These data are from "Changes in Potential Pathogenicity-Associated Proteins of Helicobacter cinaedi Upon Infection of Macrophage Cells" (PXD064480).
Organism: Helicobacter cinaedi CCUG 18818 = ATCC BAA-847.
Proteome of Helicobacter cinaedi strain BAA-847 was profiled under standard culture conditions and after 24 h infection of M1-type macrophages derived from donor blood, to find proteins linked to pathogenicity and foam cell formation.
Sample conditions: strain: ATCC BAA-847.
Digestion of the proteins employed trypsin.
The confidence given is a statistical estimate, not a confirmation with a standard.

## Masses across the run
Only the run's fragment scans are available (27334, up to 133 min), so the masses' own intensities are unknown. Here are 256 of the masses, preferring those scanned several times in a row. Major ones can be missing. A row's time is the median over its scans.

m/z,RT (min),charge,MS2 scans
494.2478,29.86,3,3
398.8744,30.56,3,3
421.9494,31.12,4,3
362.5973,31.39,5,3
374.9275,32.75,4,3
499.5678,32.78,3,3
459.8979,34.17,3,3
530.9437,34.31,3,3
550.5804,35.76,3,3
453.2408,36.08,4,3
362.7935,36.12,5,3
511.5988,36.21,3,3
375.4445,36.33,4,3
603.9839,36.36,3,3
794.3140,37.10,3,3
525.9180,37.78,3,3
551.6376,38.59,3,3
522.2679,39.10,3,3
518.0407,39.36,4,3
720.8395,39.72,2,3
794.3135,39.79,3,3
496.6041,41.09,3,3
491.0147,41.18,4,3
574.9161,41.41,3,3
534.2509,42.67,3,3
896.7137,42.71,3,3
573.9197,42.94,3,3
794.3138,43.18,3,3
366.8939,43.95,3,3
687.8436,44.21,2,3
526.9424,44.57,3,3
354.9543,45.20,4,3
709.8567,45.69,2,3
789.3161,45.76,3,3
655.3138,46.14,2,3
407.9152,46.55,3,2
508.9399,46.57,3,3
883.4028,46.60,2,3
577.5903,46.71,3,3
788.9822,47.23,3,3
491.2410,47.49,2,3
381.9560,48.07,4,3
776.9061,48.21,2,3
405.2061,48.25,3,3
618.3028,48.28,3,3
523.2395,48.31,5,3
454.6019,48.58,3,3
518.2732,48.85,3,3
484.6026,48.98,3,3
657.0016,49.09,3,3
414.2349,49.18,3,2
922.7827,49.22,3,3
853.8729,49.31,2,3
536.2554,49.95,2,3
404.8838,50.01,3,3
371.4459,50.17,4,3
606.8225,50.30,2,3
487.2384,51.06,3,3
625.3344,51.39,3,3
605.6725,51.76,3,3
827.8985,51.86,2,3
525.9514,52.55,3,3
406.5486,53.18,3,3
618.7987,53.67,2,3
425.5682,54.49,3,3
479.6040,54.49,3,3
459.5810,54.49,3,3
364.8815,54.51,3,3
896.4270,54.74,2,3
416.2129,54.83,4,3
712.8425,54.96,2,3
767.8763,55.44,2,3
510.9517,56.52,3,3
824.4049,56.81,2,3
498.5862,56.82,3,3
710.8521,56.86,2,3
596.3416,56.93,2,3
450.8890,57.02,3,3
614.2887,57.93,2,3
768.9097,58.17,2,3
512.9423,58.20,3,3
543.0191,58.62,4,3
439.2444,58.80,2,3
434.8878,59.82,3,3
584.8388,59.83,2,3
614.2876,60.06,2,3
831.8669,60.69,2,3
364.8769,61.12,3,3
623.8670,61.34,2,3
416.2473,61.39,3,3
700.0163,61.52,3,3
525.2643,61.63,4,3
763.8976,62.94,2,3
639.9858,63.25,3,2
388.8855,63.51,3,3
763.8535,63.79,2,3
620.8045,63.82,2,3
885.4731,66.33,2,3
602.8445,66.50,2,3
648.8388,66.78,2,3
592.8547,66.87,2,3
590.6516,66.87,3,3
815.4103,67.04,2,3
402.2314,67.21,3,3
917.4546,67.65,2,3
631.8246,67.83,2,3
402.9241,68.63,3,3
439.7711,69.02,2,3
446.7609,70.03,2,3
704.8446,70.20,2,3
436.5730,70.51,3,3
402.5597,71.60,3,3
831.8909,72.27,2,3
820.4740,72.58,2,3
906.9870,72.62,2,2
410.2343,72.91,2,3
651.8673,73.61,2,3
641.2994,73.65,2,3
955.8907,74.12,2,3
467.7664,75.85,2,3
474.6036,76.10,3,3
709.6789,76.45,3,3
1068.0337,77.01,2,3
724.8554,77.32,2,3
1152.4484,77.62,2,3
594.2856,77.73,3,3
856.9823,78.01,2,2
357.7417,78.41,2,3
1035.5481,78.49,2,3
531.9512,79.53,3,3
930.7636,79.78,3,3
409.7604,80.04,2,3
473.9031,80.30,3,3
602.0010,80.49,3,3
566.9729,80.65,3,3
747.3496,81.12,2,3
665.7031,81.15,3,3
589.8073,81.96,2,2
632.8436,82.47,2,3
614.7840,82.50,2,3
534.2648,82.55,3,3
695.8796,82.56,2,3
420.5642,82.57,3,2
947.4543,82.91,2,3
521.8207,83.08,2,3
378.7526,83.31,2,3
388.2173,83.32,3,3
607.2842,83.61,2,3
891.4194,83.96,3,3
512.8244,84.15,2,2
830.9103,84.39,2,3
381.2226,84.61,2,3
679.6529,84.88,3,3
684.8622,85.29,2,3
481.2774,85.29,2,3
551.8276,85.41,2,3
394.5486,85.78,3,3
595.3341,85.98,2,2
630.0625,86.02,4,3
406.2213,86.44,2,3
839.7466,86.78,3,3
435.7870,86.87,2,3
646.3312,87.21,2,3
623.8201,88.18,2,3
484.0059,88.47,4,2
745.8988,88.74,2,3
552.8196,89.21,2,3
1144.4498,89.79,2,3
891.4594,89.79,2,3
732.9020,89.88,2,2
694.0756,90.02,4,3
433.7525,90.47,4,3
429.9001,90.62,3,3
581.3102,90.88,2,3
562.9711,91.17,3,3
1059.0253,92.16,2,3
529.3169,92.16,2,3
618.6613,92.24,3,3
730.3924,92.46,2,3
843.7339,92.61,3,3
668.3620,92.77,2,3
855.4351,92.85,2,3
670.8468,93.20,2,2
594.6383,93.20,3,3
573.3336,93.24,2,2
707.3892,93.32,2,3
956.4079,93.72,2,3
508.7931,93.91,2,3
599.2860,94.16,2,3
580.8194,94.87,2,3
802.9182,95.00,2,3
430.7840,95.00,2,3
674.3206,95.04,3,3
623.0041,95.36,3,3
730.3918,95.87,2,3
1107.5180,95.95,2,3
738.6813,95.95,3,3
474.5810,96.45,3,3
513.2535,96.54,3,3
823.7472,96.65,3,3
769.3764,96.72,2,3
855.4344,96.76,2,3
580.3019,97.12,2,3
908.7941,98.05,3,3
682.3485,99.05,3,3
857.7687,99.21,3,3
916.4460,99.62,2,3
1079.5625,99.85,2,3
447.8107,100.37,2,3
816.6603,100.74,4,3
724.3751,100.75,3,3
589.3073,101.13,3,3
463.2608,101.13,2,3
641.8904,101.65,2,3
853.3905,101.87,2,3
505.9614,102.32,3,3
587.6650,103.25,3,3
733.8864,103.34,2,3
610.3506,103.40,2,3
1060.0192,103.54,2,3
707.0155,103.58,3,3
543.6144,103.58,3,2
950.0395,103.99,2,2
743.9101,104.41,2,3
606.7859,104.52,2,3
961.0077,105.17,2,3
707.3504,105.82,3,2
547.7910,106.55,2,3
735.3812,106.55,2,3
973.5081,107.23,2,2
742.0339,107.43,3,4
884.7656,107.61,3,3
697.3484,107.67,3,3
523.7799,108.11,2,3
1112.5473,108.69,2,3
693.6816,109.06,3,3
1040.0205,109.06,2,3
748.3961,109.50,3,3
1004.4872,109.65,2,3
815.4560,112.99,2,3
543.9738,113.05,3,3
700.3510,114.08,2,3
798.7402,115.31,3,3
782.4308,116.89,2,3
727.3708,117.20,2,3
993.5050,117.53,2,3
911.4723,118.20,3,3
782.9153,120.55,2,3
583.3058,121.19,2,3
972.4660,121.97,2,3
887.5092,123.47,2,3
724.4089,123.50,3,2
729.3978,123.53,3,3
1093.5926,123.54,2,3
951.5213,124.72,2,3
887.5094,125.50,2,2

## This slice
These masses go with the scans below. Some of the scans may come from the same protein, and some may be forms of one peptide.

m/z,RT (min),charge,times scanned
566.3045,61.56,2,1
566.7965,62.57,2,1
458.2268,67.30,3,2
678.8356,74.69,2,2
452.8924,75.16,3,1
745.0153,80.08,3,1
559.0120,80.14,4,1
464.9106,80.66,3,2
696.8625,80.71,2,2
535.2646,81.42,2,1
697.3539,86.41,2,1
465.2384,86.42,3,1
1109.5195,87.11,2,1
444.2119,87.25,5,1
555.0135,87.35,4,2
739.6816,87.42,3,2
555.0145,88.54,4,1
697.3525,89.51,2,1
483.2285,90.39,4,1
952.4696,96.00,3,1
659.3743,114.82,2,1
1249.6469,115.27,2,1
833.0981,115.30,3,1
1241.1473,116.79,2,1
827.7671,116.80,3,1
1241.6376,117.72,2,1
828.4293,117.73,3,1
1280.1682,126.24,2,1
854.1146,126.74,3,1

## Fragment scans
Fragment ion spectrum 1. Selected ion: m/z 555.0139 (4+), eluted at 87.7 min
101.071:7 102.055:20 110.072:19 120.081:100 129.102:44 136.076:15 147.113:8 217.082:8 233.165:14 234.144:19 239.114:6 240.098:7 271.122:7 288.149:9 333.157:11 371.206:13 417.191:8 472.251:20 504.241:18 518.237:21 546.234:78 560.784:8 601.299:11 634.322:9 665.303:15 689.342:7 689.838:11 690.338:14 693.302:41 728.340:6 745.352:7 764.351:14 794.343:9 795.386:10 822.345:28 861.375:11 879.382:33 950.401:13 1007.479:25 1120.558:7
Assignment: MREEFEQFIKDYETHSK - 99%
From: Aconitate hydratase B (acnB, A0AAI8QH17)
Marked peaks:
- 147.11: y1 +K
- 234.14: y2 +S
- 371.21: y3 +H
- 472.25: y4 +T
- 601.30: y5 +E
- 764.35: y6 +Y
- 879.38: y7 +D
- 1007.48: y8 +K
- 504.24: y8^2+
- 1120.56: y9 +I
- 560.78: y9^2+
- 634.32: y10^2+ +F
- 288.15: b2 +MR
- 417.19: b3 +E
- 546.23: b4 +E
- 693.30: b5 +F
- 822.35: b6 +E
- 950.40: b7 +Q
- 129.10: y1-H2O
- 861.38: y7-H2O
- 689.34: y11-H2O^2+
- 689.84: y11-NH3^2+
- 271.12: b2-NH3
- 518.24: a4
- 665.30: a5
- 239.11: TH internal
- 101.07: immonium Q
- 102.06: immonium E
- 110.07: immonium H
- 120.08: immonium F
- 136.08: immonium Y
- 690.34: y11-NH3^2+ 13C

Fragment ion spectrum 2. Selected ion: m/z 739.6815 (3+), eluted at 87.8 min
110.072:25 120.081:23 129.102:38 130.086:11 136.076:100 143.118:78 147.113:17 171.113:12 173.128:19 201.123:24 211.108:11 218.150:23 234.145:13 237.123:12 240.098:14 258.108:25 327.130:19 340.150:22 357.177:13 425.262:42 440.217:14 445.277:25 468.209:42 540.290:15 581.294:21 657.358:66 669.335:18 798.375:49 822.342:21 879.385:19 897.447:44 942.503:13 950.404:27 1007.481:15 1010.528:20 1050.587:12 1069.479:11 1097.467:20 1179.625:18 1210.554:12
Same neutral mass as scan 1, in a different charge state and at about the same time. The peaks in common include that scan's b6, b7, y1, y2, y7 and y8.
Assignment: MREEFEQFIKDYETHSK - 90%
From: Aconitate hydratase B (acnB, A0AAI8QH17)
Marked peaks:
- 147.11: y1 +K
- 234.15: y2 +S
- 879.39: y7
- 1007.48: y8 +K
- 822.34: b6
- 950.40: b7 +Q
- 1097.47: b8 +F
- 1210.55: b9 +I
- 129.10: y1-H2O
- 130.09: y1-NH3
- 1069.48: a8
- 110.07: immonium H
- 120.08: immonium F
- 136.08: immonium Y

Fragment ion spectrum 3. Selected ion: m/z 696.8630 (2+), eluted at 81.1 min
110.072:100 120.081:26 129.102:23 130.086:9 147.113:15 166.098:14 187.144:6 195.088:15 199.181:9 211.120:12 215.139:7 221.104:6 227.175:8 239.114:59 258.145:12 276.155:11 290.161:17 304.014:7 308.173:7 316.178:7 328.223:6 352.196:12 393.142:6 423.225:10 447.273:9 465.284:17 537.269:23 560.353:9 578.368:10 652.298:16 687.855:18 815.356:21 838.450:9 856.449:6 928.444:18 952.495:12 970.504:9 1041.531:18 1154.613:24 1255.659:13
Assignment: HTLLIYDNFEK - 99%
From: Aconitate hydratase B (acnB, A0AAI8QH17)
Marked peaks:
- 147.11: y1 +K
- 276.16: y2 +E
- 423.23: y3 +F
- 537.27: y4 +N
- 652.30: y5 +D
- 815.36: y6 +Y
- 928.44: y7 +I
- 1041.53: y8 +L
- 1154.61: y9 +L
- 1255.66: y10 +T
- 239.11: b2 +HT
- 352.20: b3 +L
- 465.28: b4 +L
- 578.37: b5 +I
- 856.45: b7 +YD
- 970.50: b8 +N
- 129.10: y1-H2O
- 130.09: y1-NH3
- 258.15: y2-H2O
- 221.10: b2-H2O
- 447.27: b4-H2O
- 560.35: b5-H2O
- 838.45: b7-H2O
- 952.50: b8-H2O
- 211.12: a2
- 687.86: parent-H2O^2+
- 187.14: TL-CO internal
- 199.18: LL-CO internal
- 215.14: TL internal
- 227.18: LL internal
- 328.22: TLL internal
- 393.14: YDN internal
- 110.07: immonium H
- 120.08: immonium F

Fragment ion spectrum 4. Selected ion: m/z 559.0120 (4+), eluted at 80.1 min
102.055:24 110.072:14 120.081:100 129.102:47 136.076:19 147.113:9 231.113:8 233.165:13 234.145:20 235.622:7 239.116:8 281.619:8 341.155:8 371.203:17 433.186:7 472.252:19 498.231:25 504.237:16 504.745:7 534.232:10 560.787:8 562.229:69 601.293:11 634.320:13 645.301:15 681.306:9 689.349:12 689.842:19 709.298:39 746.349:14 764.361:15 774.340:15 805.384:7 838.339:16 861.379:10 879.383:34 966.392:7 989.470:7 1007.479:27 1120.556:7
Relative to scan 1, the neutral mass is about 15.99 Da heavier. Shared peaks include scan 1's y4, y5, y6, y7, y8, y9, y9^2+ and y10^2+. Shifted by that mass: scan 1's b3 to 433.19, b4 to 562.23, b5 to 709.30, b6 to 838.34, b7 to 966.39.
Assignment: M[Oxidation]REEFEQFIKDYETHSK - 99%
From: Aconitate hydratase B (acnB, A0AAI8QH17)
Marked peaks:
- 147.11: y1 +K
- 234.15: y2 +S
- 371.20: y3 +H
- 472.25: y4 +T
- 601.29: y5 +E
- 764.36: y6 +Y
- 879.38: y7 +D
- 1007.48: y8 +K
- 1120.56: y9 +I
- 560.79: y9^2+
- 634.32: y10^2+ +F
- 433.19: b3 +M[Oxidation]RE
- 562.23: b4 +E
- 281.62: b4^2+
- 709.30: b5 +F
- 838.34: b6 +E
- 966.39: b7 +Q
- 129.10: y1-H2O
- 746.35: y6-H2O
- 861.38: y7-H2O
- 989.47: y8-H2O
- 689.35: y11-H2O^2+
- 689.84: y11-NH3^2+
- 498.23: b4-CH4SO
- 645.30: b5-CH4SO
- 774.34: b6-CH4SO
- 534.23: a4
- 681.31: a5
- 239.12: TH internal
- 102.06: immonium E
- 110.07: immonium H
- 120.08: immonium F
- 136.08: immonium Y

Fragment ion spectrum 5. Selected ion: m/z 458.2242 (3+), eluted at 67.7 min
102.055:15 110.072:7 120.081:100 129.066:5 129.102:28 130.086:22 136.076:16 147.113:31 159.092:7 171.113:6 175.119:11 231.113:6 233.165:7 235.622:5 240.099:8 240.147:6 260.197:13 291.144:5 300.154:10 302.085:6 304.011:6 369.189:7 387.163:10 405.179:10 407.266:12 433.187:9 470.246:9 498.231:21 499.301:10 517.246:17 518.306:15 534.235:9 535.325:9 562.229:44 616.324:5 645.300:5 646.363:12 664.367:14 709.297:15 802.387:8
Relative to scan 4, the neutral mass is about 860.37 Da lighter. Recurring here: scan 4's b3, b4, b5 and y1.
Assignment: M[Oxidation]REEFEQFIK - 99%
From: Aconitate hydratase B (acnB, A0AAI8QH17)
Marked peaks:
- 147.11: y1 +K
- 260.20: y2 +I
- 407.27: y3 +F
- 535.33: y4 +Q
- 664.37: y5 +E
- 433.19: b3 +M[Oxidation]RE
- 562.23: b4 +E
- 709.30: b5 +F
- 129.10: y1-H2O
- 130.09: y1-NH3
- 240.15: b2-CH4SO
- 369.19: b3-CH4SO
- 498.23: b4-CH4SO
- 645.30: b5-CH4SO
- 534.24: a4
- 405.18: FEQ internal
- 102.06: immonium E
- 120.08: immonium F

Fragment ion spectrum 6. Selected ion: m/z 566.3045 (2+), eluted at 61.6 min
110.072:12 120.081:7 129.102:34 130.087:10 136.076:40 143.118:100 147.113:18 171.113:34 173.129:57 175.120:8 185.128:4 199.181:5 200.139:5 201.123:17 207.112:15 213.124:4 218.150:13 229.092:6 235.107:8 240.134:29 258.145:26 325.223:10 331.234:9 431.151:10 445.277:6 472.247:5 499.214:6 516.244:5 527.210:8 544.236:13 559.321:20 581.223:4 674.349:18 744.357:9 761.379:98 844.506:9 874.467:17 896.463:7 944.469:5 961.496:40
Assignment: GLSLSDNNLAK - 99%
From: Aconitate hydratase B (acnB, A0AAI8QH17)
Marked peaks:
- 147.11: y1 +K
- 218.15: y2 +A
- 331.23: y3 +L
- 445.28: y4 +N
- 559.32: y5 +N
- 674.35: y6 +D
- 761.38: y7 +S
- 874.47: y8 +L
- 961.50: y9 +S
- 171.11: b2 +GL
- 258.15: b3 +S
- 129.10: y1-H2O
- 130.09: y1-NH3
- 200.14: y2-H2O
- 201.12: y2-NH3
- 744.36: y7-NH3
- 944.47: y9-NH3
- 472.25: y9-H2O^2+
- 240.13: b3-H2O
- 143.12: a2
- 185.13: LA internal
- 229.09: NN internal
- 431.15: SDNN internal

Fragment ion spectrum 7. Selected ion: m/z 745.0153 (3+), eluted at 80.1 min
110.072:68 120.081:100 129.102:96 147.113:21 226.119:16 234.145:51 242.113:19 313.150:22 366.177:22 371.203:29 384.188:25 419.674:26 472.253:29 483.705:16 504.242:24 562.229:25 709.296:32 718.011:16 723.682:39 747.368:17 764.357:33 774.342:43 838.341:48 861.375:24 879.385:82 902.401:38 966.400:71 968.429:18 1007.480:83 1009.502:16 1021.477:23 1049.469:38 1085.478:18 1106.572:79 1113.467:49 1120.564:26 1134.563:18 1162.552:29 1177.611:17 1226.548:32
The same neutral mass as scan 4, in a different charge state and at about the same time. Shared peaks include that scan's y1, y2, y3, y4, y6, y7, y8 and y9.
Assignment: M[Oxidation]REEFEQFIKDYETHSK - 99%
From: Aconitate hydratase B (acnB, A0AAI8QH17)
Marked peaks:
- 147.11: y1 +K
- 234.15: y2 +S
- 371.20: y3 +H
- 472.25: y4 +T
- 764.36: y6 +YE
- 879.39: y7 +D
- 1007.48: y8 +K
- 504.24: y8^2+
- 1120.56: y9 +I
- 562.23: b4
- 709.30: b5 +F
- 838.34: b6 +E
- 419.67: b6^2+
- 966.40: b7 +Q
- 483.71: b7^2+
- 1113.47: b8 +F
- 1226.55: b9 +I
- 129.10: y1-H2O
- 861.38: y7-H2O
- 774.34: b6-CH4SO
- 902.40: b7-CH4SO
- 1049.47: b8-CH4SO
- 1162.55: b9-CH4SO
- 1085.48: a8
- 723.68: parent-CH4SO^3+
- 110.07: immonium H
- 120.08: immonium F

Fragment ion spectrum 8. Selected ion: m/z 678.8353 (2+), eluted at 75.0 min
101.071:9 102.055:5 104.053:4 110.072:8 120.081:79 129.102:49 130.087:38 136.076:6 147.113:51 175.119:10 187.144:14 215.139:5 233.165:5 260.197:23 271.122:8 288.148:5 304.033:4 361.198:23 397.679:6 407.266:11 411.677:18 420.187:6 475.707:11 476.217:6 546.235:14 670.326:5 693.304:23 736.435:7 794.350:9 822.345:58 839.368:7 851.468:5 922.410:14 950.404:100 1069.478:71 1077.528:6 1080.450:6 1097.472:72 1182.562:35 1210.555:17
Compared with scan 5, this peptide measures about 15.99 Da lighter. Shared peaks include that scan's y1, y2 and y3. Moved by the same mass: that scan's b4 to 546.24, b5 to 693.30.
Assignment: MREEFEQFIK - 99%
From: Aconitate hydratase B (acnB, A0AAI8QH17)
Marked peaks:
- 147.11: y1 +K
- 260.20: y2 +I
- 407.27: y3 +F
- 288.15: b2 +MR
- 546.24: b4 +EE
- 693.30: b5 +F
- 822.35: b6 +E
- 411.68: b6^2+
- 950.40: b7 +Q
- 475.71: b7^2+
- 1097.47: b8 +F
- 1210.56: b9 +I
- 129.10: y1-H2O
- 130.09: y1-NH3
- 271.12: b2-NH3
- 1080.45: b8-NH3
- 794.35: a6
- 922.41: a7
- 1069.48: a8
- 1182.56: a9
- 670.33: parent-NH3^2+
- 101.07: immonium Q
- 102.06: immonium E
- 104.05: immonium M
- 120.08: immonium F

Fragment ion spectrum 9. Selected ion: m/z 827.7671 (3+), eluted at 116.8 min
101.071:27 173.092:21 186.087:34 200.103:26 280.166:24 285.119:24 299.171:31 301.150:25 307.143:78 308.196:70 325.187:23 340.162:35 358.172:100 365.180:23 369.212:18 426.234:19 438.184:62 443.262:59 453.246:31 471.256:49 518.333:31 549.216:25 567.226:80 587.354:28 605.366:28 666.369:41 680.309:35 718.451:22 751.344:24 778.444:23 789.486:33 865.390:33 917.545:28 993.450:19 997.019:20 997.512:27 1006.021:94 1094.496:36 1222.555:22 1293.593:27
Assignment: TAQGIPPLPLSLAQTQNAIEMC[Carbamidomethyl]K - 99%
From: Aconitate hydratase B (acnB, A0AAI8QH17)
Marked peaks:
- 307.14: y2 +C[Carbamidomethyl]K
- 438.18: y3 +M
- 567.23: y4 +E
- 680.31: y5 +I
- 751.34: y6 +A
- 865.39: y7 +N
- 993.45: y8 +Q
- 1094.50: y9 +T
- 1222.56: y10 +Q
- 1293.59: y11 +A
- 1006.02: y18^2+
- 173.09: b2 +TA
- 301.15: b3 +Q
- 358.17: b4 +G
- 471.26: b5 +I
- 778.44: b8 +PPL
- 549.22: y4-H2O
- 997.02: y18-H2O^2+
- 997.51: y18-NH3^2+
- 340.16: b4-H2O
- 453.25: b5-H2O
- 443.26: a5
- 186.09: QG internal
- 200.10: AQ internal
- 299.17: QGI internal
- 308.20: IPP internal
- 518.33: PPLPL internal
- 605.37: PPLPLS internal
- 101.07: immonium Q

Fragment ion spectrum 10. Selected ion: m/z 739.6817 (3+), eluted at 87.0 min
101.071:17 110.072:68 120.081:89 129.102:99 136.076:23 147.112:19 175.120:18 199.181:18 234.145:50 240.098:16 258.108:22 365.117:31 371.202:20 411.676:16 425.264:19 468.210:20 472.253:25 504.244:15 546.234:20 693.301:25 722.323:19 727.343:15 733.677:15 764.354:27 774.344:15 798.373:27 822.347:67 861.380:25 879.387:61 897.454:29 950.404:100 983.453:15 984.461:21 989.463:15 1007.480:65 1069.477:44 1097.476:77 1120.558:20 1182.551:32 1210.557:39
Same precursor as scan 2. Recurring here: that scan's b6, b7, b8, b9, y1, y2, y7 and y8.
Assignment: MREEFEQFIKDYETHSK - 99%
From: Aconitate hydratase B (acnB, A0AAI8QH17)
Marked peaks:
- 147.11: y1 +K
- 234.15: y2 +S
- 371.20: y3 +H
- 472.25: y4 +T
- 764.35: y6 +YE
- 879.39: y7 +D
- 1007.48: y8 +K
- 504.24: y8^2+
- 1120.56: y9 +I
- 546.23: b4
- 693.30: b5 +F
- 822.35: b6 +E
- 411.68: b6^2+
- 950.40: b7 +Q
- 1097.48: b8 +F
- 1210.56: b9 +I
- 727.34: b11^2+ +KD
- 129.10: y1-H2O
- 861.38: y7-H2O
- 989.46: y8-H2O
- 983.45: b15-H2O^2+
- 1069.48: a8
- 733.68: parent-H2O^3+
- 240.10: EQ-H2O internal
- 258.11: EQ internal
- 101.07: immonium Q
- 110.07: immonium H
- 120.08: immonium F
- 136.08: immonium Y

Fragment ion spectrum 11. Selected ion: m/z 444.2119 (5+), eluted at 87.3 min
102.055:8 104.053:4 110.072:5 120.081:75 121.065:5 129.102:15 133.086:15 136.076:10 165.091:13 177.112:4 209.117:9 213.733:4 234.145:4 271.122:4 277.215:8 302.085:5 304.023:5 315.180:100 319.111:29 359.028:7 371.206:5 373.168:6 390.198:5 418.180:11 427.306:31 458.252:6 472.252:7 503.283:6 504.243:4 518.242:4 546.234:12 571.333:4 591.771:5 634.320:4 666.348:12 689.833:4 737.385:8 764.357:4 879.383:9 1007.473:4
Same neutral mass as scan 10, at another charge and at about the same time. The peaks in common include scan 10's b4, y2, y3, y4, y6, y7, y8 and y8^2+.
Assignment: MREEFEQFIKDYETHSK - 99%
From: Aconitate hydratase B (acnB, A0AAI8QH17)
Marked peaks:
- 234.15: y2 +SK
- 371.21: y3 +H
- 472.25: y4 +T
- 764.36: y6 +YE
- 879.38: y7 +D
- 1007.47: y8 +K
- 504.24: y8^2+
- 634.32: y10^2+ +FI
- 546.23: b4
- 129.10: y1-H2O
- 689.83: y11-NH3^2+
- 271.12: b2-NH3
- 518.24: a4
- 102.06: immonium E
- 104.05: immonium M
- 110.07: immonium H
- 120.08: immonium F
- 136.08: immonium Y

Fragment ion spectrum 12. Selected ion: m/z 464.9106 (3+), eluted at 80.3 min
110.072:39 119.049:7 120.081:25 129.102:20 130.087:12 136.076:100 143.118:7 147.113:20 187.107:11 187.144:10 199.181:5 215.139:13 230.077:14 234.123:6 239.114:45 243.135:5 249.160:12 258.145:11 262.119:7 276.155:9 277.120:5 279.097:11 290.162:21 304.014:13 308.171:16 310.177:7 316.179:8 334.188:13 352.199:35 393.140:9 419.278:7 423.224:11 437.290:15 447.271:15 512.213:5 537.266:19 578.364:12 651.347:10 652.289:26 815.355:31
Same neutral mass as scan 3, at another charge. Recurring here: that scan's b3, b5, y1, y2, y3, y4, y5 and y6.
Assignment: HTLLIYDNFEK - 99%
From: Aconitate hydratase B (acnB, A0AAI8QH17)
Marked peaks:
- 147.11: y1 +K
- 276.16: y2 +E
- 423.22: y3 +F
- 537.27: y4 +N
- 652.29: y5 +D
- 815.36: y6 +Y
- 239.11: b2 +HT
- 352.20: b3 +L
- 578.36: b5 +LI
- 129.10: y1-H2O
- 130.09: y1-NH3
- 258.15: y2-H2O
- 334.19: b3-H2O
- 447.27: b4-H2O
- 187.14: TL-CO internal
- 215.14: TL internal
- 230.08: DN internal
- 234.12: NF-CO internal
- 262.12: NF internal
- 277.12: FE internal
- 279.10: YD internal
- 393.14: YDN internal
- 110.07: immonium H
- 120.08: immonium F
- 136.08: immonium Y

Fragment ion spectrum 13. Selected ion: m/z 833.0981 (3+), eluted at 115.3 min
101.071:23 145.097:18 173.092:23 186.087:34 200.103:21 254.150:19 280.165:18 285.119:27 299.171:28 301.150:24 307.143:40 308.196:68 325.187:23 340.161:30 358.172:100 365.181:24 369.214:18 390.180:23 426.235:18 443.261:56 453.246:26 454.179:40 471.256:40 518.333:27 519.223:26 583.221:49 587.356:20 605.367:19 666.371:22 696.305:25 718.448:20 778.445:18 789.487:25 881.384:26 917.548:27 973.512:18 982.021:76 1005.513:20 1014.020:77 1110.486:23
Compared with scan 9, the neutral mass is about 15.99 Da heavier. The peaks in common include scan 9's b2, b3, b4, b5, b8 and y2. Shifted by that mass: scan 9's y3 to 454.18, y4 to 583.22, y5 to 696.31, y7 to 881.38, y9 to 1110.49.
Assignment: TAQGIPPLPLSLAQTQNAIEM[Oxidation]C[Carbamidomethyl]K - 99%
From: Aconitate hydratase B (acnB, A0AAI8QH17)
Marked peaks:
- 307.14: y2 +C[Carbamidomethyl]K
- 454.18: y3 +M[Oxidation]
- 583.22: y4 +E
- 696.31: y5 +I
- 881.38: y7 +NA
- 1110.49: y9 +TQ
- 1014.02: y18^2+
- 173.09: b2 +TA
- 301.15: b3 +Q
- 358.17: b4 +G
- 471.26: b5 +I
- 778.45: b8 +PPL
- 390.18: y3-CH4SO
- 519.22: y4-CH4SO
- 982.02: y18-CH4SO^2+
- 1005.51: y18-NH3^2+
- 340.16: b4-H2O
- 453.25: b5-H2O
- 145.10: a2
- 443.26: a5
- 186.09: QG internal
- 200.10: AQ internal
- 299.17: QGI internal
- 308.20: IPP internal
- 518.33: PPLPL internal
- 605.37: PPLPLS internal
- 101.07: immonium Q

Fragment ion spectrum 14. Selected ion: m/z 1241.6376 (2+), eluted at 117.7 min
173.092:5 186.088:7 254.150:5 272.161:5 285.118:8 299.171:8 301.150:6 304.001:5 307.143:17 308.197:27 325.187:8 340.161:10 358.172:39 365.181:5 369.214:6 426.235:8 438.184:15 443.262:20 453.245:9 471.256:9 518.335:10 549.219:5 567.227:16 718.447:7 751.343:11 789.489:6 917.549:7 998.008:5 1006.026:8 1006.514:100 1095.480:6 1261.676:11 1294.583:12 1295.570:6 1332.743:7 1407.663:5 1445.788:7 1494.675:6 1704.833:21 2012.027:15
Relative to scan 9, the neutral mass is about 0.98 Da heavier. The peaks in common include that scan's b2, b3, b4, b5, y2, y3, y4 and y6. Moved by the same mass, divided by the ion's charge: that scan's y9 to 1095.48, y11 to 1294.58, y18^2+ to 1006.51.
Assignment: TAQGIPPLPLSLAQTQN[Deamidated]AIEMC[Carbamidomethyl]K - 95%
From: Aconitate hydratase B (acnB, A0AAI8QH17)
Marked peaks:
- 307.14: y2 +C[Carbamidomethyl]K
- 438.18: y3 +M
- 567.23: y4 +E
- 751.34: y6 +AI
- 1095.48: y9 +TQN[Deamidated]
- 1294.58: y11 +AQ
- 1407.66: y12 +L
- 1704.83: y15 +PLS
- 2012.03: y18 +PPL
- 1006.51: y18^2+
- 173.09: b2 +TA
- 301.15: b3 +Q
- 358.17: b4 +G
- 471.26: b5 +I
- 549.22: y4-H2O
- 998.01: y18-NH3^2+
- 340.16: b4-H2O
- 453.25: b5-H2O
- 443.26: a5
- 186.09: QG internal
- 254.15: SLA-H2O internal
- 272.16: SLA internal
- 299.17: QGI internal
- 308.20: IPP internal
- 518.34: PPLPL internal

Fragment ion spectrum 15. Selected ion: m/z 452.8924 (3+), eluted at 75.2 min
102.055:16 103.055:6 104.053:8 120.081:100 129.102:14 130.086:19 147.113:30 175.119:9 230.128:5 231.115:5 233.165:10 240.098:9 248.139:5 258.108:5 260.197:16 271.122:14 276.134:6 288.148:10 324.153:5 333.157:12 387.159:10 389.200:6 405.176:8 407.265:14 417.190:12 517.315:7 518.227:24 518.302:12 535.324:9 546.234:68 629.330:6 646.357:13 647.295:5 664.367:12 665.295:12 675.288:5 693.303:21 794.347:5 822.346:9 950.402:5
The same neutral mass as scan 8, at another charge and at about the same time. Shared peaks include scan 8's b2, b4, b5, b6, b7, y1, y2 and y3.
Assignment: MREEFEQFIK - 99%
From: Aconitate hydratase B (acnB, A0AAI8QH17)
Marked peaks:
- 147.11: y1 +K
- 260.20: y2 +I
- 407.27: y3 +F
- 535.32: y4 +Q
- 664.37: y5 +E
- 288.15: b2 +MR
- 417.19: b3 +E
- 546.23: b4 +E
- 693.30: b5 +F
- 822.35: b6 +E
- 950.40: b7 +Q
- 129.10: y1-H2O
- 130.09: y1-NH3
- 517.32: y4-H2O
- 518.30: y4-NH3
- 646.36: y5-H2O
- 271.12: b2-NH3
- 675.29: b5-H2O
- 389.20: a3
- 794.35: a6
- 240.10: EQ-H2O internal
- 248.14: QF-CO internal
- 258.11: EQ internal
- 276.13: QF internal
- 405.18: FEQ internal
- 102.06: immonium E
- 104.05: immonium M
- 120.08: immonium F

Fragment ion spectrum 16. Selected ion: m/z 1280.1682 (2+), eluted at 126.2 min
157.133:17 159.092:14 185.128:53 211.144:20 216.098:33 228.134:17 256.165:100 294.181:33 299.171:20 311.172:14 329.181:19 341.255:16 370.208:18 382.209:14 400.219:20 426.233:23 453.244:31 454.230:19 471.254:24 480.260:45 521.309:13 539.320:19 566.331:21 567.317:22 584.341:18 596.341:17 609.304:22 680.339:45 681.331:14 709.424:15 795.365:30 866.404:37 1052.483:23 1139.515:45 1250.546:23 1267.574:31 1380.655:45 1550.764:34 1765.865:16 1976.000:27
Assignment: IAALNTPLSQGIIQSWADAEWFK - 99%
From: Aconitate hydratase B (acnB, A0AAI8QH17)
Marked peaks:
- 294.18: y2 +FK
- 480.26: y3 +W
- 609.30: y4 +E
- 680.34: y5 +A
- 795.37: y6 +D
- 866.40: y7 +A
- 1052.48: y8 +W
- 1139.52: y9 +S
- 1267.57: y10 +Q
- 1380.66: y11 +I
- 1550.76: y13 +GI
- 1765.87: y15 +SQ
- 1976.00: y17 +PL
- 185.13: b2 +IA
- 256.17: b3 +A
- 584.34: b6 +LNT
- 1250.55: y10-NH3
- 566.33: b6-H2O
- 567.32: b6-NH3
- 157.13: a2
- 211.14: PL internal
- 216.10: NT internal
- 228.13: LN internal
- 299.17: ALN internal
- 311.17: LNT-H2O internal
- 329.18: LNT internal
- 370.21: AALN internal
- 400.22: ALNT internal
- 426.23: LNTP internal
- 596.34: PLSQGI internal
- 159.09: immonium W

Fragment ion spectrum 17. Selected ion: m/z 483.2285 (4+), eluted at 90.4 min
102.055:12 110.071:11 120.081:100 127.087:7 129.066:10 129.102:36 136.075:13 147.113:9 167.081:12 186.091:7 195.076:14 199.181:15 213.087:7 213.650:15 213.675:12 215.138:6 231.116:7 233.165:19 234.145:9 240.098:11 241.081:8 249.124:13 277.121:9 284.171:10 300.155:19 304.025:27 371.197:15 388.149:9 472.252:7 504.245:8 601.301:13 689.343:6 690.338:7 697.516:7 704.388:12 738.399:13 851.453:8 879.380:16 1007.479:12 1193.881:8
Compared with scan 2, this peptide measures about 287.14 Da lighter. The peaks in common include that scan's y1, y2, y7 and y8.
Assignment: EEFEQFIKDYETHSK - 99%
From: Aconitate hydratase B (acnB, A0AAI8QH17)
Marked peaks:
- 147.11: y1 +K
- 234.15: y2 +S
- 472.25: y4 +TH
- 601.30: y5 +E
- 879.38: y7 +DY
- 1007.48: y8 +K
- 504.25: y8^2+
- 129.10: y1-H2O
- 689.34: y11-H2O^2+
- 241.08: b2-H2O
- 388.15: b3-H2O
- 102.06: a1
- 249.12: EF-CO internal
- 277.12: EF internal
- 110.07: immonium H
- 120.08: immonium F
- 136.08: immonium Y

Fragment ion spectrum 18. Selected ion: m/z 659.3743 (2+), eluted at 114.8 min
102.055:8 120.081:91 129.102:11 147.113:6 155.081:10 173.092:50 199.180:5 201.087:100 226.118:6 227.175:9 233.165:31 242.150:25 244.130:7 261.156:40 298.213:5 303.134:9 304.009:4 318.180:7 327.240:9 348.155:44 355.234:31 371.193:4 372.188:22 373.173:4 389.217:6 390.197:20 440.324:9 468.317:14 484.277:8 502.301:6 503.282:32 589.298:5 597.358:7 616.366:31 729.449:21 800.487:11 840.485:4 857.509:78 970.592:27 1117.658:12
Assignment: AEFLGAILLENK - 99%
From: Aconitate hydratase B (acnB, A0AAI8QH17)
Marked peaks:
- 147.11: y1 +K
- 261.16: y2 +N
- 390.20: y3 +E
- 503.28: y4 +L
- 616.37: y5 +L
- 729.45: y6 +I
- 800.49: y7 +A
- 857.51: y8 +G
- 970.59: y9 +L
- 1117.66: y10 +F
- 201.09: b2 +AE
- 348.16: b3 +F
- 589.30: b6 +LGA
- 129.10: y1-H2O
- 244.13: y2-NH3
- 372.19: y3-H2O
- 373.17: y3-NH3
- 840.49: y8-NH3
- 173.09: a2
- 199.18: IL-CO internal
- 227.18: IL internal
- 242.15: LGA internal
- 298.21: AIL internal
- 318.18: FLG internal
- 355.23: LGAI internal
- 389.22: FLGA internal
- 102.06: immonium E
- 120.08: immonium F

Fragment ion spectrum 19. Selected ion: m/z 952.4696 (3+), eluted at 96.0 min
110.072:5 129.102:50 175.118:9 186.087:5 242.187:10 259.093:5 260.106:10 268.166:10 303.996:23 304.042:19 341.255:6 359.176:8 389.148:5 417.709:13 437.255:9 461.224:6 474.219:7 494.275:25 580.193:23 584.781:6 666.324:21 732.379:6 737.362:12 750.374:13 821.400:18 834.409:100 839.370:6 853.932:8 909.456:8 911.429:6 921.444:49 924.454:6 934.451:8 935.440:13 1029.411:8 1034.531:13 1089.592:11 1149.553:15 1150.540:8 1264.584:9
Assignment: IKVC[Carbamidomethyl]VFKVDGETNTDDLSPAGDAFTR - 90%
From: Aconitate hydratase B (acnB, A0AAI8QH17)
Marked peaks:
- 175.12: y1 +R
- 494.28: y4 +AFT
- 666.32: y6 +GD
- 737.36: y7 +A
- 834.41: y8 +P
- 417.71: y8^2+
- 921.44: y9 +S
- 461.22: y9^2+
- 1034.53: y10 +L
- 1149.55: y11 +D
- 1264.58: y12 +D
- 242.19: b2 +IK
- 341.26: b3 +V
- 1089.59: b9
- 853.93: b15^2+
- 911.43: b16^2+ +D
- 260.11: VC[Carbamidomethyl] internal
- 359.18: VC[Carbamidomethyl]V internal

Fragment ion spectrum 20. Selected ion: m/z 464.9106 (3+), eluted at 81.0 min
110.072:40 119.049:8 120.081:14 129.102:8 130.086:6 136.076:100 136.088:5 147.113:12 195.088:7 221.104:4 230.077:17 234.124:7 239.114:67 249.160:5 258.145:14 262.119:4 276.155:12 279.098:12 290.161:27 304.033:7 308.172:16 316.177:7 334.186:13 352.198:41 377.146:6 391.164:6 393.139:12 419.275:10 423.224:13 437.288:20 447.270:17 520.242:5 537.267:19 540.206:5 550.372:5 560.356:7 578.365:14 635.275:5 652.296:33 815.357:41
The same precursor as scan 12. Recurring here: that scan's b3, b5, y1, y2, y3, y4, y5 and y6.
Assignment: HTLLIYDNFEK - 99%
From: Aconitate hydratase B (acnB, A0AAI8QH17)
Marked peaks:
- 147.11: y1 +K
- 276.16: y2 +E
- 423.22: y3 +F
- 537.27: y4 +N
- 652.30: y5 +D
- 815.36: y6 +Y
- 239.11: b2 +HT
- 352.20: b3 +L
- 578.37: b5 +LI
- 129.10: y1-H2O
- 130.09: y1-NH3
- 258.15: y2-H2O
- 520.24: y4-NH3
- 221.10: b2-H2O
- 334.19: b3-H2O
- 447.27: b4-H2O
- 560.36: b5-H2O
- 550.37: a5
- 230.08: DN internal
- 234.12: NF-CO internal
- 262.12: NF internal
- 279.10: YD internal
- 377.15: DNF internal
- 391.16: NFE internal
- 393.14: YDN internal
- 540.21: YDNF internal
- 110.07: immonium H
- 120.08: immonium F
- 136.08: immonium Y

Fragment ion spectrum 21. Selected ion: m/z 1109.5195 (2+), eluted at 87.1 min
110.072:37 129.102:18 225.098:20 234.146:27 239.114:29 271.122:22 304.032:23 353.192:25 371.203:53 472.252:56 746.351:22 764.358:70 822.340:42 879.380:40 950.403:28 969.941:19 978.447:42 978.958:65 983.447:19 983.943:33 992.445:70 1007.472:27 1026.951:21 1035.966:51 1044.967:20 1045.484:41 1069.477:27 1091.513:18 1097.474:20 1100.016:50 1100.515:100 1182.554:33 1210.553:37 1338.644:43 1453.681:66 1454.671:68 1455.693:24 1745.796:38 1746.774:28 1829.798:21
Assignment: MREEFEQFIKDYETHSK with an M+1 precursor - 99%
From: Aconitate hydratase B (acnB, A0AAI8QH17)
Marked peaks:
- 234.15: y2 +SK
- 371.20: y3 +H
- 472.25: y4 +T
- 764.36: y6 +YE
- 879.38: y7 +D
- 1007.47: y8 +K
- 822.34: b6
- 950.40: b7 +Q
- 1097.47: b8 +F
- 1210.55: b9 +I
- 1338.64: b10 +K
- 1453.68: b11 +D
- 1745.80: b13 +YE
- 992.45: b15^2+ +TH
- 1035.97: b16^2+ +S
- 129.10: y1-H2O
- 353.19: y3-H2O
- 746.35: y6-H2O
- 271.12: b2-NH3
- 1829.80: b14-NH3
- 983.45: b15-H2O^2+
- 983.94: b15-NH3^2+
- 1026.95: b16-H2O^2+
- 1069.48: a8
- 1182.55: a9
- 1100.02: parent-H2O^2+
- 1100.52: parent-NH3^2+
- 225.10: HS internal
- 239.11: TH internal
- 110.07: immonium H

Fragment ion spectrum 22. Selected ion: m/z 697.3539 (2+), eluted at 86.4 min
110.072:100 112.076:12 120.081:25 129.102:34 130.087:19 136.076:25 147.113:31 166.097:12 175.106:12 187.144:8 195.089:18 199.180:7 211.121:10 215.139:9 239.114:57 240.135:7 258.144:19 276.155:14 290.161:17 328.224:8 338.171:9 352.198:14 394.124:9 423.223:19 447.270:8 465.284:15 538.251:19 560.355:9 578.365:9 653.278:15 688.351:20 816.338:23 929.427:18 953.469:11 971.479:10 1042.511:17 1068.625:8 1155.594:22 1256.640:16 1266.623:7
Against scan 3, this peptide measures about 0.98 Da heavier. Recurring here: scan 3's b2, b3, b4, b5, y1, y2 and y3. Moved by the same mass: scan 3's b8 to 971.48, y4 to 538.25, y5 to 653.28, y6 to 816.34, y7 to 929.43.
Assignment: HTLLIYDN[Deamidated]FEK - 99%
From: Aconitate hydratase B (acnB, A0AAI8QH17)
Marked peaks:
- 147.11: y1 +K
- 276.16: y2 +E
- 423.22: y3 +F
- 538.25: y4 +N[Deamidated]
- 653.28: y5 +D
- 816.34: y6 +Y
- 929.43: y7 +I
- 1042.51: y8 +L
- 1155.59: y9 +L
- 1256.64: y10 +T
- 239.11: b2 +HT
- 352.20: b3 +L
- 465.28: b4 +L
- 578.37: b5 +I
- 971.48: b8 +YDN[Deamidated]
- 129.10: y1-H2O
- 130.09: y1-NH3
- 258.14: y2-H2O
- 447.27: b4-H2O
- 560.36: b5-H2O
- 953.47: b8-H2O
- 211.12: a2
- 688.35: parent-H2O^2+
- 187.14: TL-CO internal
- 215.14: TL internal
- 328.22: TLL internal
- 394.12: YDN[Deamidated] internal
- 110.07: immonium H
- 120.08: immonium F
- 136.08: immonium Y

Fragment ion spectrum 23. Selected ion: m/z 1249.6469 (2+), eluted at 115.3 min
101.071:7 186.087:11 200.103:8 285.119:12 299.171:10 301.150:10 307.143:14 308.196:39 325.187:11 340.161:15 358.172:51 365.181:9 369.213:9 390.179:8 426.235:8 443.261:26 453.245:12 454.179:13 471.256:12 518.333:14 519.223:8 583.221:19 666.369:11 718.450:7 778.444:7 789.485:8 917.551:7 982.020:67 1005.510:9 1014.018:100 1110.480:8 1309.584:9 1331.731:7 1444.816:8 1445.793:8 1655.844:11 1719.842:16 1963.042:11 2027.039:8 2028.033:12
Assignment: TAQGIPPLPLSLAQTQNAIEM[Oxidation]C[Carbamidomethyl]K with an M+1 precursor - 90%
From: Aconitate hydratase B (acnB, A0AAI8QH17)
Marked peaks:
- 307.14: y2 +C[Carbamidomethyl]K
- 454.18: y3 +M[Oxidation]
- 583.22: y4 +E
- 1110.48: y9
- 1309.58: y11 +AQ
- 1719.84: y15
- 2027.04: y18 +PPL
- 1014.02: y18^2+
- 301.15: b3 +TAQ
- 358.17: b4 +G
- 471.26: b5 +I
- 778.44: b8 +PPL
- 390.18: y3-CH4SO
- 519.22: y4-CH4SO
- 1655.84: y15-CH4SO
- 1963.04: y18-CH4SO
- 982.02: y18-CH4SO^2+
- 1005.51: y18-NH3^2+
- 340.16: b4-H2O
- 453.25: b5-H2O
- 443.26: a5
- 186.09: QG internal
- 200.10: AQ internal
- 299.17: QGI internal
- 308.20: IPP internal
- 518.33: PPLPL internal
- 101.07: immonium Q
- 2028.03: y18 13C

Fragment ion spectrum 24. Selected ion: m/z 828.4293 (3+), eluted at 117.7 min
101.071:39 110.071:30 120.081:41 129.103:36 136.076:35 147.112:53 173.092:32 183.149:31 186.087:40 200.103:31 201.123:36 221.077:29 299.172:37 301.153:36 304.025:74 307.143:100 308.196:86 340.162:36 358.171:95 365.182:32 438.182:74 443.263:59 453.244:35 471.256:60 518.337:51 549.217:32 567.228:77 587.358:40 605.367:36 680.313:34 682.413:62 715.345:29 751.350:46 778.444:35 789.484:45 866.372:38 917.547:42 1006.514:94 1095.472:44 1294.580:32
Assignment: TAQGIPPLPLSLAQTQN[Deamidated]AIEMC[Carbamidomethyl]K with an M+1 precursor - 90%
From: Aconitate hydratase B (acnB, A0AAI8QH17)
Marked peaks:
- 147.11: y1 +K
- 307.14: y2 +C[Carbamidomethyl]
- 438.18: y3 +M
- 567.23: y4 +E
- 680.31: y5 +I
- 751.35: y6 +A
- 866.37: y7 +N[Deamidated]
- 1095.47: y9 +TQ
- 1294.58: y11 +AQ
- 1006.51: y18^2+
- 173.09: b2 +TA
- 301.15: b3 +Q
- 358.17: b4 +G
- 471.26: b5 +I
- 778.44: b8 +PPL
- 129.10: y1-H2O
- 549.22: y4-H2O
- 340.16: b4-H2O
- 453.24: b5-H2O
- 443.26: a5
- 186.09: QG internal
- 200.10: AQ internal
- 201.12: LS internal
- 299.17: QGI internal
- 308.20: IPP internal
- 518.34: PPLPL internal
- 605.37: PPLPLS internal
- 101.07: immonium Q

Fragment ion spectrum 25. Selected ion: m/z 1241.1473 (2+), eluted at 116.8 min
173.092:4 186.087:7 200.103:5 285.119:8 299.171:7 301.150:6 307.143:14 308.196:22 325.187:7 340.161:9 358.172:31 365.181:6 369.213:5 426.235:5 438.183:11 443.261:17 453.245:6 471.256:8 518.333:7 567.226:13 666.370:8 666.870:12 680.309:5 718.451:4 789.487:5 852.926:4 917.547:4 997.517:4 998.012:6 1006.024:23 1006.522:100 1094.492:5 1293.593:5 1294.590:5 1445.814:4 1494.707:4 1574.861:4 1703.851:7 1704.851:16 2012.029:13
The same neutral mass as scan 9, at another charge and at about the same time. Recurring here: that scan's b5, y2, y3, y4, y5, y9, y11 and y18^2+.
Assignment: TAQGIPPLPLSLAQTQNAIEMC[Carbamidomethyl]K - 99%
From: Aconitate hydratase B (acnB, A0AAI8QH17)
Marked peaks:
- 307.14: y2 +C[Carbamidomethyl]K
- 438.18: y3 +M
- 567.23: y4 +E
- 680.31: y5 +I
- 1094.49: y9
- 1293.59: y11 +AQ
- 1703.85: y15
- 1006.02: y18^2+ +PPL
- 173.09: b2 +TA
- 301.15: b3 +Q
- 358.17: b4 +G
- 471.26: b5 +I
- 340.16: b4-H2O
- 453.25: b5-H2O
- 443.26: a5
- 299.17: QGI internal
- 308.20: IPP internal
- 518.33: PPLPL internal
- 1294.59: y11 13C

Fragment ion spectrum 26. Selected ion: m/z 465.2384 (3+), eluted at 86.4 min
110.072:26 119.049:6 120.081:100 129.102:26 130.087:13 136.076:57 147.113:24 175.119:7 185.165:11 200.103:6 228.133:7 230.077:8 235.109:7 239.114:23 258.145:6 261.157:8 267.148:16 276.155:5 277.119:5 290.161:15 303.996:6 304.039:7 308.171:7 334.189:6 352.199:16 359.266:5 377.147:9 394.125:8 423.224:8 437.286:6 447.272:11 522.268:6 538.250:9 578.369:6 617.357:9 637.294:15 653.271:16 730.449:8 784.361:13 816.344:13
The same neutral mass as scan 22, at another charge and at about the same time. Recurring here: scan 22's b3, b5, y1, y2, y3, y4, y5 and y6.
Assignment: HTLLIYDN[Deamidated]FEK - 99%
From: Aconitate hydratase B (acnB, A0AAI8QH17)
Marked peaks:
- 147.11: y1 +K
- 276.16: y2 +E
- 423.22: y3 +F
- 538.25: y4 +N[Deamidated]
- 653.27: y5 +D
- 816.34: y6 +Y
- 239.11: b2 +HT
- 352.20: b3 +L
- 578.37: b5 +LI
- 129.10: y1-H2O
- 130.09: y1-NH3
- 258.15: y2-H2O
- 334.19: b3-H2O
- 447.27: b4-H2O
- 277.12: FE internal
- 394.13: YDN[Deamidated] internal
- 110.07: immonium H
- 120.08: immonium F
- 136.08: immonium Y

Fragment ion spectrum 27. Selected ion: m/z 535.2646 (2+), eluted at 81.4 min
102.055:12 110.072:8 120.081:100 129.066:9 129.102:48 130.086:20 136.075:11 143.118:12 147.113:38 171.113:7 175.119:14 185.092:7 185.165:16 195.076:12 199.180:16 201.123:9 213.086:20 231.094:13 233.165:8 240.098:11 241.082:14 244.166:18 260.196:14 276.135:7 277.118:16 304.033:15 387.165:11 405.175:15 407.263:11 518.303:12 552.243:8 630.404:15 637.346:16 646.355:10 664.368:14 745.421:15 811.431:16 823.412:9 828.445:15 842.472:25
Compared with scan 15, the neutral mass is about 287.14 Da lighter. Shared peaks include that scan's y1, y2, y3 and y5.
Assignment: EEFEQFIK - 95%
From: Aconitate hydratase B (acnB, A0AAI8QH17)
Marked peaks:
- 147.11: y1 +K
- 260.20: y2 +I
- 407.26: y3 +F
- 664.37: y5 +EQ
- 811.43: y6 +F
- 129.10: y1-H2O
- 130.09: y1-NH3
- 646.36: y5-H2O
- 241.08: b2-H2O
- 102.06: a1
- 231.09: a2
- 276.14: QF internal
- 277.12: EF internal
- 387.17: FEQ-H2O internal
- 405.18: FEQ internal
- 552.24: FEQF internal
- 120.08: immonium F

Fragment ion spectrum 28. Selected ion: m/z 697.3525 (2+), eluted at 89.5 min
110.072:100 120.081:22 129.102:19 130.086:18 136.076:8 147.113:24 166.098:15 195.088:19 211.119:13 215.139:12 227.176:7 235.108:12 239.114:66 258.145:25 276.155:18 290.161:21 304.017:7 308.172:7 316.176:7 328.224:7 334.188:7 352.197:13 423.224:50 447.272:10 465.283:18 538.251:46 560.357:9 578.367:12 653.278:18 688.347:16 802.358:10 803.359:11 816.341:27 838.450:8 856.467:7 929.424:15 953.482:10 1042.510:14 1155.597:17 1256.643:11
Same precursor as scan 22, but 3 min later. The peaks in common include that scan's y3, y4, y5, y6, y7, y8, y9 and y10.
Assignment: HTLLIYDN[Deamidated]FEK - 99%
From: Aconitate hydratase B (acnB, A0AAI8QH17)
Marked peaks:
- 147.11: y1 +K
- 276.16: y2 +E
- 423.22: y3 +F
- 538.25: y4 +N[Deamidated]
- 653.28: y5 +D
- 816.34: y6 +Y
- 929.42: y7 +I
- 1042.51: y8 +L
- 1155.60: y9 +L
- 1256.64: y10 +T
- 239.11: b2 +HT
- 352.20: b3 +L
- 465.28: b4 +L
- 578.37: b5 +I
- 129.10: y1-H2O
- 130.09: y1-NH3
- 258.15: y2-H2O
- 334.19: b3-H2O
- 447.27: b4-H2O
- 560.36: b5-H2O
- 838.45: b7-H2O
- 953.48: b8-H2O
- 211.12: a2
- 688.35: parent-H2O^2+
- 215.14: TL internal
- 227.18: LL internal
- 328.22: TLL internal
- 110.07: immonium H
- 120.08: immonium F
- 136.08: immonium Y

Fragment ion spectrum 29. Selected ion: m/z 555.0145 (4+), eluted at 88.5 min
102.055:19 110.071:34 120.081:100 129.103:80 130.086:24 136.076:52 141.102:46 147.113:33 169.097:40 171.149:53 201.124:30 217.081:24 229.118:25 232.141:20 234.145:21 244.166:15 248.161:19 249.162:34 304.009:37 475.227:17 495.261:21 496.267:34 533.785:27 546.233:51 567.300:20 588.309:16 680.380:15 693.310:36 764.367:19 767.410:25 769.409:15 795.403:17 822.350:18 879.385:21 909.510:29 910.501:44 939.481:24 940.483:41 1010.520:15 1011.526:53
Same precursor as scan 1. Recurring here: that scan's b4, b5, b6, y1, y2, y6 and y7.
Assignment: MREEFEQFIKDYETHSK - 90%
From: Aconitate hydratase B (acnB, A0AAI8QH17)
Marked peaks:
- 147.11: y1 +K
- 234.15: y2 +S
- 764.37: y6
- 879.39: y7 +D
- 546.23: b4
- 693.31: b5 +F
- 822.35: b6 +E
- 129.10: y1-H2O
- 130.09: y1-NH3
- 102.06: immonium E
- 110.07: immonium H
- 120.08: immonium F
- 136.08: immonium Y

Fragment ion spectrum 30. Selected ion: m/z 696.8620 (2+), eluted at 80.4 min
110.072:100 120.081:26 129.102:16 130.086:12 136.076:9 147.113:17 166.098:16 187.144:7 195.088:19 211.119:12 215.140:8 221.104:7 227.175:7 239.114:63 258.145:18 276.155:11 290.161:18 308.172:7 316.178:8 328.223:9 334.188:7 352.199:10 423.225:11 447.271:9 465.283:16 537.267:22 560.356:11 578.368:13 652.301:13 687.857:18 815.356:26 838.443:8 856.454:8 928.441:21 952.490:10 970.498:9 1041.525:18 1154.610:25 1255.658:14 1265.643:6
Same neutral mass as scan 12, in a different charge state and at about the same time. Recurring here: that scan's b2, b3, b5, y1, y2, y3, y4 and y6.
Assignment: HTLLIYDNFEK - 99%
From: Aconitate hydratase B (acnB, A0AAI8QH17)
Marked peaks:
- 147.11: y1 +K
- 276.16: y2 +E
- 423.23: y3 +F
- 537.27: y4 +N
- 815.36: y6 +YD
- 928.44: y7 +I
- 1041.53: y8 +L
- 1154.61: y9 +L
- 1255.66: y10 +T
- 239.11: b2 +HT
- 352.20: b3 +L
- 465.28: b4 +L
- 578.37: b5 +I
- 856.45: b7 +YD
- 970.50: b8 +N
- 129.10: y1-H2O
- 130.09: y1-NH3
- 258.15: y2-H2O
- 221.10: b2-H2O
- 334.19: b3-H2O
- 447.27: b4-H2O
- 560.36: b5-H2O
- 838.44: b7-H2O
- 952.49: b8-H2O
- 211.12: a2
- 687.86: parent-H2O^2+
- 187.14: TL-CO internal
- 215.14: TL internal
- 227.18: LL internal
- 328.22: TLL internal
- 110.07: immonium H
- 120.08: immonium F
- 136.08: immonium Y

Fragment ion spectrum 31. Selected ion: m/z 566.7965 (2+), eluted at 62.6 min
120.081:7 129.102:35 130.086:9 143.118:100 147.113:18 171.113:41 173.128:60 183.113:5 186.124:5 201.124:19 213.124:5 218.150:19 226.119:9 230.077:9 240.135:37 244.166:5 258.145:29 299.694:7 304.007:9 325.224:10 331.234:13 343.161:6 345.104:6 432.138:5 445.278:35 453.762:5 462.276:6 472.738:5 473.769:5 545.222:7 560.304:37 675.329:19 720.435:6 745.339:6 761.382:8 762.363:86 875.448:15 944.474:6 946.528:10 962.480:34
Compared with scan 6, this peptide measures about 0.98 Da heavier. Shared peaks include scan 6's b2, b3, y1, y2, y3 and y4. Moved by the same mass: that scan's y5 to 560.30, y6 to 675.33, y7 to 762.36, y8 to 875.45, y9 to 962.48.
Assignment: GLSLSDN[Deamidated]NLAK - 80% or GLSLSDNN[Deamidated]LAK - 20%
From: Aconitate hydratase B (acnB, A0AAI8QH17)
Marked peaks (top candidate):
- 147.11: y1 +K
- 218.15: y2 +A
- 331.23: y3 +L
- 445.28: y4 +N
- 560.30: y5 +N[Deamidated]
- 675.33: y6 +D
- 762.36: y7 +S
- 875.45: y8 +L
- 962.48: y9 +S
- 171.11: b2 +GL
- 258.15: b3 +S
- 129.10: y1-H2O
- 130.09: y1-NH3
- 201.12: y2-NH3
- 745.34: y7-NH3
- 944.47: y9-H2O
- 472.74: y9-H2O^2+
- 240.14: b3-H2O
- 143.12: a2
- 230.08: N[Deamidated]N internal
- 343.16: N[Deamidated]NL internal
- 345.10: DN[Deamidated]N internal
- 432.14: SDN[Deamidated]N internal

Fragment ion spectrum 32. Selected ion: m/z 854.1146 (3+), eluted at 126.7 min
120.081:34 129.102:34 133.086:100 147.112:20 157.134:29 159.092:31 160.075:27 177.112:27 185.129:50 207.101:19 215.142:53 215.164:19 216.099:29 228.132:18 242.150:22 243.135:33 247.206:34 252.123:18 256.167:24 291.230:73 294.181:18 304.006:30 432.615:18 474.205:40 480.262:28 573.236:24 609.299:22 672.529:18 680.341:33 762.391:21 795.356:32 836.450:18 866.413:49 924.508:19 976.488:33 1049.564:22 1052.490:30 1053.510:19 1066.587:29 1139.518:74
Assignment: IAALNTPLSQGIIQSWADAEWFK with an M+1 precursor - 99%
From: Aconitate hydratase B (acnB, A0AAI8QH17)
Marked peaks:
- 147.11: y1 +K
- 294.18: y2 +F
- 480.26: y3 +W
- 609.30: y4 +E
- 680.34: y5 +A
- 795.36: y6 +D
- 866.41: y7 +A
- 1052.49: y8 +W
- 1139.52: y9 +S
- 185.13: b2 +IA
- 256.17: b3 +A
- 1066.59: b11
- 129.10: y1-H2O
- 1049.56: b11-NH3
- 157.13: a2
- 216.10: NT internal
- 228.13: LN internal
- 242.15: IQ internal
- 120.08: immonium F
- 159.09: immonium W

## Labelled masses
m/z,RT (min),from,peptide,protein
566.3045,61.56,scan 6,GLSLSDNNLAK,acnB
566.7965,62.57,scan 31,GLSLSDN[Deamidated]NLAK (site uncertain),acnB
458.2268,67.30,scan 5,M[Oxidation]REEFEQFIK,acnB
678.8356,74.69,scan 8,MREEFEQFIK,acnB
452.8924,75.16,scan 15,MREEFEQFIK,acnB
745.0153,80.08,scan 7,M[Oxidation]REEFEQFIKDYETHSK,acnB
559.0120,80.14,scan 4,M[Oxidation]REEFEQFIKDYETHSK,acnB
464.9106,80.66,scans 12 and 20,HTLLIYDNFEK,acnB
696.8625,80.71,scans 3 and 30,HTLLIYDNFEK,acnB
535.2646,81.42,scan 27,EEFEQFIK,acnB
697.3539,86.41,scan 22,HTLLIYDN[Deamidated]FEK,acnB
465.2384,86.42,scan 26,HTLLIYDN[Deamidated]FEK,acnB
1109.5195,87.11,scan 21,MREEFEQFIKDYETHSK with an M+1 precursor,acnB
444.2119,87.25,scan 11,MREEFEQFIKDYETHSK,acnB
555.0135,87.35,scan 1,MREEFEQFIKDYETHSK,acnB
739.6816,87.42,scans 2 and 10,MREEFEQFIKDYETHSK,acnB
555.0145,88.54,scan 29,MREEFEQFIKDYETHSK,acnB
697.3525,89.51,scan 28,HTLLIYDN[Deamidated]FEK,acnB
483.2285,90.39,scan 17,EEFEQFIKDYETHSK,acnB
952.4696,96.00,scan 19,IKVC[Carbamidomethyl]VFKVDGETNTDDLSPAGDAFTR,acnB
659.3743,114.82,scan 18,AEFLGAILLENK,acnB
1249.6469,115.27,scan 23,TAQGIPPLPLSLAQTQNAIEM[Oxidation]C[Carbamidomethyl]K with an M+1 precursor,acnB
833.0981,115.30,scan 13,TAQGIPPLPLSLAQTQNAIEM[Oxidation]C[Carbamidomethyl]K,acnB
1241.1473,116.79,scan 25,TAQGIPPLPLSLAQTQNAIEMC[Carbamidomethyl]K,acnB
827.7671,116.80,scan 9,TAQGIPPLPLSLAQTQNAIEMC[Carbamidomethyl]K,acnB
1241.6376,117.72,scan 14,TAQGIPPLPLSLAQTQN[Deamidated]AIEMC[Carbamidomethyl]K,acnB
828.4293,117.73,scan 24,TAQGIPPLPLSLAQTQN[Deamidated]AIEMC[Carbamidomethyl]K with an M+1 precursor,acnB
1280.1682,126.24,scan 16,IAALNTPLSQGIIQSWADAEWFK,acnB
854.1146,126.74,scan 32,IAALNTPLSQGIIQSWADAEWFK with an M+1 precursor,acnB

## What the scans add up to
- Scans 1, 2, 3, 4, 5, 6, 7, 8, 9, 10, 11, 12, 13, 14, 15, 16, 17, 18, 19, 20, 21, 22, 23, 24, 25, 26, 27, 28, 29, 30, 31 and 32: 10 peptides of Aconitate hydratase B (acnB, A0AAI8QH17). These scans cover residues 1-17, 20-42, 74-85, 114-124, 132-165 and 174-199 of its 859 residues.